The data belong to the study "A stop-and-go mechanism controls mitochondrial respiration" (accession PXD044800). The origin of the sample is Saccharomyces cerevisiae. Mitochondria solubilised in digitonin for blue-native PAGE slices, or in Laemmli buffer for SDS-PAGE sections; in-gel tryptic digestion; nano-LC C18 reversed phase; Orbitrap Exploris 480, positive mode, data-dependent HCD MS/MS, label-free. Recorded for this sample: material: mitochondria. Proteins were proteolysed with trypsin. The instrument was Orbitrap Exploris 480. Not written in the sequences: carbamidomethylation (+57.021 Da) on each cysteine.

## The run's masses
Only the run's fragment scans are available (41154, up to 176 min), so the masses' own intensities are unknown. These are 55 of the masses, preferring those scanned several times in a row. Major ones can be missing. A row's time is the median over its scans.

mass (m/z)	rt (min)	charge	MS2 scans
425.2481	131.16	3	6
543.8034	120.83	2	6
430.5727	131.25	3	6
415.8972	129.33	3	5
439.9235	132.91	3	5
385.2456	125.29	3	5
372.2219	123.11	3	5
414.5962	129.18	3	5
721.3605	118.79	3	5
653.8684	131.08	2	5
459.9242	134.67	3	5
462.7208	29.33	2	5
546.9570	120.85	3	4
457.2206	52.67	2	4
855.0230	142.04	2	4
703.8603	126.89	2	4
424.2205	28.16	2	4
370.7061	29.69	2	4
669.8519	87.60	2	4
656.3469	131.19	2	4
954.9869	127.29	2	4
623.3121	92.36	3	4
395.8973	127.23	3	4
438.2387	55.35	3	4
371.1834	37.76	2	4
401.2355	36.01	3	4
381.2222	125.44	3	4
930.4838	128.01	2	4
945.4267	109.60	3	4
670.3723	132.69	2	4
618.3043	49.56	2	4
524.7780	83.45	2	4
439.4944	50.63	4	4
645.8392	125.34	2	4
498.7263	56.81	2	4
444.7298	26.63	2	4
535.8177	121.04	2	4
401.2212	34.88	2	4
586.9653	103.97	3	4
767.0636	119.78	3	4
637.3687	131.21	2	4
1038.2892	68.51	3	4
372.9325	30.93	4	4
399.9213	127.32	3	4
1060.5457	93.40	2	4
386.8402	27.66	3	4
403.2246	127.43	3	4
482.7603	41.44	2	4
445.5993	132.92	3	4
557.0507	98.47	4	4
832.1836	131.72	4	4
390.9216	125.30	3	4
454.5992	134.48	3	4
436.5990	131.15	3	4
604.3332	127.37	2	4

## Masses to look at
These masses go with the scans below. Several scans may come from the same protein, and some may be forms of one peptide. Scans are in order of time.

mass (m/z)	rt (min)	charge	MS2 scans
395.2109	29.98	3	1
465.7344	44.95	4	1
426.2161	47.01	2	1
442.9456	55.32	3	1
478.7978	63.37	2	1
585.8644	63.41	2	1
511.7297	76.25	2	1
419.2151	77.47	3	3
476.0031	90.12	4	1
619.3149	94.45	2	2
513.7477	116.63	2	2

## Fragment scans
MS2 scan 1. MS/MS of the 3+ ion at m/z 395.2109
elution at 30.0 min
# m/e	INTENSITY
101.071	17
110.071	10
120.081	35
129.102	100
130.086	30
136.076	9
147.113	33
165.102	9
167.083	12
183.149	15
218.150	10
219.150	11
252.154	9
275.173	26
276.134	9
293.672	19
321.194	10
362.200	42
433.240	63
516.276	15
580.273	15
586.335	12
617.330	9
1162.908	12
Possible peptides:
* KVFQTM[Oxidation]ASGAK 0.99
Peaks accounted for: 129.10 y1-H2O, 433.24 y5, 362.20 y4, 120.08 imm. F, 147.11 y1, 130.09 y1-NH3, 275.17 y3, 293.67 b5-H2O++, 101.07 imm. Q, 580.27 y6, 516.28 y6-CH4SO, 586.34 b5-H2O, 218.15 y2, 617.33 y7-CH4SO, 252.15 b4++, 276.13 internal FQ

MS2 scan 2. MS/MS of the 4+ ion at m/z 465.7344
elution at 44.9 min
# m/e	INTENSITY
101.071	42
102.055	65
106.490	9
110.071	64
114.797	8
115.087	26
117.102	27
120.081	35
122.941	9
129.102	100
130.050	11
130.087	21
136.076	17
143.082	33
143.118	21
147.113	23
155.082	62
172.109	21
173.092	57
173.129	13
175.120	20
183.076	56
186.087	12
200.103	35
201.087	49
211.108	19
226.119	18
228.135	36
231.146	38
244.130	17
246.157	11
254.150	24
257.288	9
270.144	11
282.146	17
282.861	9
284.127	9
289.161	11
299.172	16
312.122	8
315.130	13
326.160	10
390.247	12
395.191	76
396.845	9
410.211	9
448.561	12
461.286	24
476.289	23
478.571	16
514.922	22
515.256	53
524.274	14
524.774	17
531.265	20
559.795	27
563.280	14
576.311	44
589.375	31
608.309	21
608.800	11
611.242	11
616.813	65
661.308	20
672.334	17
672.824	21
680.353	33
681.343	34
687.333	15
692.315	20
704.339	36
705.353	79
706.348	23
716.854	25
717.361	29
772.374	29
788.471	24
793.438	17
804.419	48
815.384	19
Possible peptides:
* EAVQAENADKVEDASRK 0.99
Peaks accounted for: 129.10 y1-H2O, 705.35 y6, 102.06 a1, 616.81 y11++, 173.09 a2, 183.08 b2-H2O, 201.09 b2, 804.42 y7, 576.31 y5, 101.07 imm. Q, 231.15 y4++, 681.34 y12++, 717.36 y13++ M+1, 772.37 y14-NH3++, 559.80 y10++, 716.85 y13++, 461.29 y4, 147.11 y1, 672.82 y12-NH3++, 608.31 y11-NH3++, 130.09 y1-NH3, 524.77 y9++ M+1, 282.15 b3-H2O, 672.33 y12-H2O++, 299.17 internal AVQ, 687.33 y6-H2O, 524.27 y9++, 315.13 internal AEN, 390.25 y3, 410.21 b4-H2O

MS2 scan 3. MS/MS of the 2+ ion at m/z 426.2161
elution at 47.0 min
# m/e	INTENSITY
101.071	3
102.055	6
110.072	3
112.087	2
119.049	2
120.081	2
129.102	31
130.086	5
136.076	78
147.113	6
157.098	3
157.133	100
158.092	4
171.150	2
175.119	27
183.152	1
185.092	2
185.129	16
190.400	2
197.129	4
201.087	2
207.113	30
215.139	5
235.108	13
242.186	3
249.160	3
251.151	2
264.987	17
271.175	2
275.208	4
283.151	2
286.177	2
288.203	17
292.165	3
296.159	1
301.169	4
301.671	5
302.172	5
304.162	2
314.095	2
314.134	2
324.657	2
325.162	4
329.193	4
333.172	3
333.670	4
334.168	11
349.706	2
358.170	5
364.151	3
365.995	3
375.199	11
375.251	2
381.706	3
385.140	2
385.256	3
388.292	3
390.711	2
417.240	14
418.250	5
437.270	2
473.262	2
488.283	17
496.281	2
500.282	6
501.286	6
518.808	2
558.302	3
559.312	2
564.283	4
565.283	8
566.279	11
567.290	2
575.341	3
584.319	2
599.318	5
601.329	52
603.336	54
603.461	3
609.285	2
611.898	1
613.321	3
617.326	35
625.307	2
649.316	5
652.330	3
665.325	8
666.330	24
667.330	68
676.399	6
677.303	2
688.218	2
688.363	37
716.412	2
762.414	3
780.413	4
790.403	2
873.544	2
Possible peptides:
* YAELAER 0.99
Peaks accounted for: 136.08 imm. Y, 688.36 y6, 617.33 y5, 207.11 a2, 175.12 y1, 488.28 y4, 235.11 b2, 375.20 y3, 102.06 imm. E, 599.32 y5-H2O, 358.17 y3-NH3, 158.09 y1-NH3, 364.15 b3, 112.09 imm. R-NH3, 304.16 y2

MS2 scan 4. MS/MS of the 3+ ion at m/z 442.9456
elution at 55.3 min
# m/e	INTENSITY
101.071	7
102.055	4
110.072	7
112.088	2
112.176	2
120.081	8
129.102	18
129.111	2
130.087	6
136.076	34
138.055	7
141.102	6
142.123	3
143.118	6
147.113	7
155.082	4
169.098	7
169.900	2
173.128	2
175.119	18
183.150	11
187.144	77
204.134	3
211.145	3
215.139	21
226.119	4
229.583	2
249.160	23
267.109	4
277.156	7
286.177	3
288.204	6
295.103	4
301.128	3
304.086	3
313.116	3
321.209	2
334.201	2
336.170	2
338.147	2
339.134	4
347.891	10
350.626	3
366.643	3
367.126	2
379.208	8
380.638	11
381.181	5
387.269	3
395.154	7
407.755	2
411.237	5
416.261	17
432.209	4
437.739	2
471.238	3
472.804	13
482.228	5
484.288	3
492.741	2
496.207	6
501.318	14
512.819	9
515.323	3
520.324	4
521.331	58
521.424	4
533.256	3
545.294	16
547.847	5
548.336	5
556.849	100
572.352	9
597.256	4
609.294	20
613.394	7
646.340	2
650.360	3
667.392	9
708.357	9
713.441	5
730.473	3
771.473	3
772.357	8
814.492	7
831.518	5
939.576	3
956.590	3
Possible peptides:
* TIAPITGTIKRR 0.99
Peaks accounted for: 556.85 y10++, 187.14 a2, 521.33 y9++, 215.14 b2, 175.12 y1, 416.26 y7++, 472.80 y8++, 183.15 internal PI-CO, 347.89 y9+++, 512.82 y9-NH3++, 613.39 y11++, 169.10 internal AP, 814.49 y7-NH3, 141.10 internal AP-CO, 831.52 y7, 548.34 y10-NH3++, 547.85 y10-H2O++, 713.44 y6-NH3, 286.18 b3, 730.47 y6, 211.15 internal PI, 112.09 imm. R-NH3

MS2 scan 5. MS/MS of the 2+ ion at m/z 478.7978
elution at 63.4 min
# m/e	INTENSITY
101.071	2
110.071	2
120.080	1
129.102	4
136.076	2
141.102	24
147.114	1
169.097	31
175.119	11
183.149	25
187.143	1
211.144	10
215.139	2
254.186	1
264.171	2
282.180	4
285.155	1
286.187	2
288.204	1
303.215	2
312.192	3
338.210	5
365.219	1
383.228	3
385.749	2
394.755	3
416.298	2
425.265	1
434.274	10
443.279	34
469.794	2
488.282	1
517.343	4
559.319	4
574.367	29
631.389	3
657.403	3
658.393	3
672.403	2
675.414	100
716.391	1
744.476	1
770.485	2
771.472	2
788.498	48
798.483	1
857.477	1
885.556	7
Possible peptides:
* APITGTIKR 0.99
Peaks accounted for: 675.41 y6, 788.50 y7, 443.28 y8++, 169.10 b2, 574.37 y5, 183.15 internal PI-CO, 141.10 a2, 175.12 y1, 434.27 y8-H2O++, 211.14 internal PI, 885.56 y8, 338.21 y6++, 282.18 b3, 517.34 y4, 657.40 y6-H2O, 312.19 internal PIT, 394.76 y7++, 658.39 y6-NH3, 383.23 b4, 215.14 internal IT, 770.49 y7-H2O, 264.17 b3-H2O, 469.79 prec-H2O++, 771.47 y7-NH3, 416.30 y3, 303.22 y2, 385.75 y7-H2O++, 286.19 y2-NH3, 365.22 b4-H2O, 187.14 internal IT-CO, 254.19 a3

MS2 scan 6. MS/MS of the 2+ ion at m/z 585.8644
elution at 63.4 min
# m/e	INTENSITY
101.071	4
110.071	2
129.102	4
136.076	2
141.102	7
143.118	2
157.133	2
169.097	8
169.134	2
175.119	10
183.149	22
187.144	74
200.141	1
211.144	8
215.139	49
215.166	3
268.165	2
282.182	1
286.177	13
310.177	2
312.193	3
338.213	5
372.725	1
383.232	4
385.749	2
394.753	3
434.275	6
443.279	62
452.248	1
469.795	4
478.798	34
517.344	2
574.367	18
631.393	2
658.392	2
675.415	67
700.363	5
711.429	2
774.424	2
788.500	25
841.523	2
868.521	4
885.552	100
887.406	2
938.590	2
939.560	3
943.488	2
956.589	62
Against scan 4, the neutral mass is about 156.10 Da lighter. Recurring here: that scan's b2, b3 and y1. Shifted by that mass, divided by the ion's charge: scan 4's y6 to 574.37 (y5 here), y7 to 675.42 (y6 here), y7++ to 338.21 (y6++ here), y8++ to 394.75 (y7++ here), y9++ to 443.28 (y8++ here).
Possible peptides:
* TIAPITGTIKR 0.99
Peaks accounted for: 885.55 y8, 187.14 a2, 675.42 y6, 956.59 y9, 443.28 y8++, 215.14 b2, 478.80 y9++, 788.50 y7, 183.15 internal PI-CO, 574.37 y5, 286.18 b3, 175.12 y1, 169.10 internal AP, 211.14 internal PI, 141.10 internal AP-CO, 434.28 y8-H2O++, 338.21 y6++, 868.52 b9, 469.80 y9-H2O++, 383.23 b4, 394.75 y7++, 939.56 y9-NH3, 312.19 internal PIT, 385.75 y7-H2O++, 517.34 y4, 268.17 b3-H2O, 658.39 y6-NH3, 282.18 internal IAP

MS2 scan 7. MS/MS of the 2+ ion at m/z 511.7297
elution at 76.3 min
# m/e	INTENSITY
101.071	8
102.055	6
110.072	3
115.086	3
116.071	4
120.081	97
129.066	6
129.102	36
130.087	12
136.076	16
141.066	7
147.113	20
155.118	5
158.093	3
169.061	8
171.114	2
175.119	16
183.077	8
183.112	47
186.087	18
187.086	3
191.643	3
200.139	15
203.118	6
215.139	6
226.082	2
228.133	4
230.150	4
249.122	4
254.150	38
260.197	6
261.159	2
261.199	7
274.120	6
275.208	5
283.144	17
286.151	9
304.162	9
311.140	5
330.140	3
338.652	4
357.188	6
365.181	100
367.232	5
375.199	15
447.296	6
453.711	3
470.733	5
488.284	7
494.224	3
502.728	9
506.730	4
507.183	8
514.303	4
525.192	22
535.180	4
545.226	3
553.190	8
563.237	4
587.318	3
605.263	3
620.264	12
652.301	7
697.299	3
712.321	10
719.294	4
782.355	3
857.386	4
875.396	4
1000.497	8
Against scan 3, this peptide measures about 171.03 Da heavier. The peaks in common include scan 3's y1, y2, y3 and y4. Shifted by that mass: that scan's b3 to 535.18 (b4 here).
Possible peptides:
* FYAELAER with an aluminium ion in place of three protons (+23.958 Da) (unlocalised) 0.75
* other 0.25
Peaks accounted for: 120.08 imm. F, 283.14 a2, 175.12 y1, 136.08 imm. Y, 375.20 y3, 712.32 y6, 502.73 prec-H2O++, 304.16 y2, 286.15 y2-H2O, 507.18 a4, 488.28 y4, 102.06 imm. E, 357.19 y3-H2O, 311.14 b2, 535.18 b4, 719.29 b6, 158.09 y1-NH3

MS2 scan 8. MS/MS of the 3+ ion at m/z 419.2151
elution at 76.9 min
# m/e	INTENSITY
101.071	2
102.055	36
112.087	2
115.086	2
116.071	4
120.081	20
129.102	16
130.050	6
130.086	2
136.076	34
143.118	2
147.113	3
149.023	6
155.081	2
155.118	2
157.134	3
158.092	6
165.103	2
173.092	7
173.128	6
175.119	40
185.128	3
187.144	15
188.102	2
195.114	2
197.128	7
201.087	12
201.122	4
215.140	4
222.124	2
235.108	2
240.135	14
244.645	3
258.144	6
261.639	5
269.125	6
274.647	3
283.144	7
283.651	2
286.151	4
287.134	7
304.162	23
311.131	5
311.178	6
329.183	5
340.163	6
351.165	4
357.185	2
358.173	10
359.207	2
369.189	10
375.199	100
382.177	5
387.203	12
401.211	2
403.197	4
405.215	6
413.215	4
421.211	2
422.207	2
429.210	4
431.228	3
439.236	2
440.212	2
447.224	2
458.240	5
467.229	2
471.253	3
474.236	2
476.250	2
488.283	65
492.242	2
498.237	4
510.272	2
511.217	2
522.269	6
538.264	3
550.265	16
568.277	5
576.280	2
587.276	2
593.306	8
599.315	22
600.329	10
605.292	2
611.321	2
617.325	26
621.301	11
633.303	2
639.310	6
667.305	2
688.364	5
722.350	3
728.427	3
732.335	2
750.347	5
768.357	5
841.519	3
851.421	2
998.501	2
Against scan 3, the neutral mass is about 404.21 Da heavier. Recurring here: that scan's y1, y2, y3, y4, y5 and y6. Moved by the same mass: scan 3's b2 to 639.31 (b5 here), b3 to 768.36 (b6 here).
Possible peptides:
* EKFYAELAER 0.99
Peaks accounted for: 375.20 y3, 488.28 y4, 175.12 y1, 102.06 a1, 136.08 imm. Y, 617.33 y5, 304.16 y2, 599.32 y5-H2O, 120.08 imm. F, 550.27 b4-H2O, 240.14 b2-H2O, 387.20 b3-H2O, 201.09 internal AE, 621.30 b5-H2O, 358.17 y3-NH3, 173.09 internal AE-CO, 287.13 y2-NH3, 639.31 b5, 158.09 y1-NH3, 405.22 b3, 258.14 b2, 750.35 b6-H2O, 568.28 b4, 688.36 y6, 768.36 b6, 382.18 internal FYA, 413.22 prec-H2O+++, 286.15 y2-H2O, 185.13 internal LA, 244.65 y4++, 157.13 internal LA-CO, 471.25 y4-NH3, 357.19 y3-H2O, 510.27 internal KFYA, 511.22 internal FYAE, 439.24 internal KFY, 112.09 imm. R-NH3, 235.11 internal YA, 611.32 a5, 851.42 y7, 998.50 y8, 188.10 y3++

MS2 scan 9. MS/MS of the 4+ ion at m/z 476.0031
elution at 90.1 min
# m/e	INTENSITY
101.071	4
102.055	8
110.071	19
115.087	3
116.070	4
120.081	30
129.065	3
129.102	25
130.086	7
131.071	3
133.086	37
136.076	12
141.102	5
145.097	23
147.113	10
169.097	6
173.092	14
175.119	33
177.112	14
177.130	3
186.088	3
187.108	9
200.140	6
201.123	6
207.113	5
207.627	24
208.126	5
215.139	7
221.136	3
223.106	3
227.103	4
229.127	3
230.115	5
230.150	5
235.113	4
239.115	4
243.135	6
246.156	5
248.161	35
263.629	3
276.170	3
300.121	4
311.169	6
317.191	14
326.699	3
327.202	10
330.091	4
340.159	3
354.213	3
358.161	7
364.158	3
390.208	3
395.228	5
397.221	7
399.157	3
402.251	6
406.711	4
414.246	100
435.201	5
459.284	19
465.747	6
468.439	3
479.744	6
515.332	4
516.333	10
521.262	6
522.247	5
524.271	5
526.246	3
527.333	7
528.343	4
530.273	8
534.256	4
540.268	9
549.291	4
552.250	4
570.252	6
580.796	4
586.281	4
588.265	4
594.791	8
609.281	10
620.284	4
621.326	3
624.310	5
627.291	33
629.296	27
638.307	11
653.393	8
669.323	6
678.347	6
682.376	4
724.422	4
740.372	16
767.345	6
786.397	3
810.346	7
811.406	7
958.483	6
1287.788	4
Possible peptides:
* TAFKPHEFTESVLPAAR 0.75
* other 0.25
Peaks accounted for: 414.25 y4, 175.12 y1, 120.08 imm. F, 629.30 b11-H2O++, 207.63 y4++, 145.10 a2, 110.07 imm. H, 173.09 b2, 317.19 y3, 638.31 b11++, 187.11 internal SV, 102.06 imm. E, 594.79 b10++, 530.27 b9++, 527.33 y5, 397.22 y4-NH3, 811.41 b7, 521.26 b9-H2O++, 169.10 internal PA, 479.74 b8++, 958.48 b8, 141.10 internal PA-CO, 246.16 y2, 586.28 b10-NH3++, 682.38 b6, 229.13 y2-NH3, 276.17 internal FK

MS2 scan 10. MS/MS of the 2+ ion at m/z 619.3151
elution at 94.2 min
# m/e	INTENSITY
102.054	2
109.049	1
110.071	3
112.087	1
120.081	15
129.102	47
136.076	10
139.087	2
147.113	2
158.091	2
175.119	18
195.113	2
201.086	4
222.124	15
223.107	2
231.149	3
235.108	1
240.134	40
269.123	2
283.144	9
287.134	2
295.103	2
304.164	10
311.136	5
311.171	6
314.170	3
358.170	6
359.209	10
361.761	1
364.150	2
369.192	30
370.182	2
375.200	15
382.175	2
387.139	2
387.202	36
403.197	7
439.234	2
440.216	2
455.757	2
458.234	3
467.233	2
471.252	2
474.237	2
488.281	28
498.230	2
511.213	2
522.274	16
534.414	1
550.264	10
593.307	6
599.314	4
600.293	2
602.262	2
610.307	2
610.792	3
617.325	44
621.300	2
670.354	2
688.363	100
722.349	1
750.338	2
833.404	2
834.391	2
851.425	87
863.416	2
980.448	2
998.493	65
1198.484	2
Against scan 8, the neutral mass is about 18.01 Da lighter. Shared peaks include that scan's y1, y2, y3, y4, y5, y6, y7 and y8. Shifted by that mass: scan 8's b2 to 240.13, b3 to 387.20, b4 to 550.26, b5 to 621.30, b6 to 750.34.
Possible peptides:
* [Glu->pyro-Glu]-EKFYAELAER 0.75
* other 0.25
Peaks accounted for: 688.36 y6, 851.43 y7, 998.49 y8, 617.33 y5, 240.13 b2, 387.20 b3, 369.19 b3-H2O, 488.28 y4, 175.12 y1, 522.27 a4, 375.20 y3, 120.08 imm. F, 222.12 b2-H2O, 550.26 b4, 359.21 a3, 136.08 imm. Y, 304.16 y2, 283.14 internal FY-CO, 593.31 a5, 358.17 y3-NH3, 311.14 internal FY, 599.31 y5-H2O, 201.09 internal AE, 314.17 internal AEL, 102.05 imm. E, 600.29 y5-NH3, 439.23 internal KFY, 670.35 y6-H2O, 382.18 internal FYA, 834.39 y7-NH3, 158.09 y1-NH3, 621.30 b5, 471.25 y4-NH3, 287.13 y2-NH3, 610.31 prec-H2O++, 364.15 internal YAE, 750.34 b6, 223.11 b2-NH3, 112.09 imm. R-NH3, 235.11 internal YA, 722.35 a6

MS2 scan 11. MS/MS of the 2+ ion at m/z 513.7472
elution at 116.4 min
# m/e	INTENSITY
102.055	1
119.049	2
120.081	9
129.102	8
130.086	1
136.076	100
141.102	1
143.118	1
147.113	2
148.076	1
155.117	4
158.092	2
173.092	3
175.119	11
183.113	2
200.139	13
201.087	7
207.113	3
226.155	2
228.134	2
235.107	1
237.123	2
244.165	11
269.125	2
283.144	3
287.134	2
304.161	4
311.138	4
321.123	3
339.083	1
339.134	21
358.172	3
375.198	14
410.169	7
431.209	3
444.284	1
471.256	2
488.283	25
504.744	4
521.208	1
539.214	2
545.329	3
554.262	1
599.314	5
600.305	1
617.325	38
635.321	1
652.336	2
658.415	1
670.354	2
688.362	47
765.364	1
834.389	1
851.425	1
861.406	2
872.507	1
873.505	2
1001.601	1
Against scan 3, the neutral mass is about 175.06 Da heavier. Shared peaks include that scan's y1, y2, y3, y4, y5 and y6. Moved by the same mass: that scan's b2 to 410.17 (b3 here), b3 to 539.21 (b4 here).
Possible peptides:
* [Formyl]-FYAELAER 0.85
* other 0.15
Peaks accounted for: 136.08 imm. Y, 688.36 y6, 617.33 y5, 488.28 y4, 339.13 b2, 375.20 y3, 175.12 y1, 120.08 imm. F, 410.17 b3, 201.09 internal AE, 599.31 y5-H2O, 311.14 a2, 304.16 y2, 504.74 prec-H2O++, 173.09 internal AE-CO, 207.11 internal YA-CO, 321.12 b2-H2O, 358.17 y3-NH3, 471.26 y4-NH3, 287.13 y2-NH3, 158.09 y1-NH3, 539.21 b4, 670.35 y6-H2O, 102.06 imm. E, 521.21 b4-H2O, 235.11 internal YA, 148.08 a1, 851.43 y7

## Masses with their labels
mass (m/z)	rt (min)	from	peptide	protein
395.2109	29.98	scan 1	KVFQTM[Oxidation]ASGAK	NAT2
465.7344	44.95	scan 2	EAVQAENADKVEDASRK	NAT2
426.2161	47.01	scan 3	YAELAER	COX9
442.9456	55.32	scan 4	TIAPITGTIKRR	COX9
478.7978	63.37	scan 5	APITGTIKR	COX9
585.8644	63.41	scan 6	TIAPITGTIKR	COX9
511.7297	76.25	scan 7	FYAELAER with an aluminium ion in place of three protons (+23.958 Da); the site is not settled (uncertain)	COX9, if the peptide is right
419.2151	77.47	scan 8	EKFYAELAER	COX9
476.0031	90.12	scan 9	TAFKPHEFTESVLPAAR (uncertain)	-
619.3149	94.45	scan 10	[Glu->pyro-Glu]-EKFYAELAER (uncertain)	COX9, if the peptide is right
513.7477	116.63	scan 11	[Formyl]-FYAELAER	COX9

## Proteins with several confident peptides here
- Scans 1 and 2: 2 peptides of Putative N-terminal acetyltransferase 2 (NAT2, P37293). These scans cover residues 164-180 and 240-250 of its 288 residues.
- Scans 3, 4, 5, 6, 8 and 11: 6 peptides of Cytochrome c oxidase subunit 9, mitochondrial (COX9, P07255). These scans cover residues 2-13 and 45-54 of its 59 residues. Scans 7 and 10 may belong here too.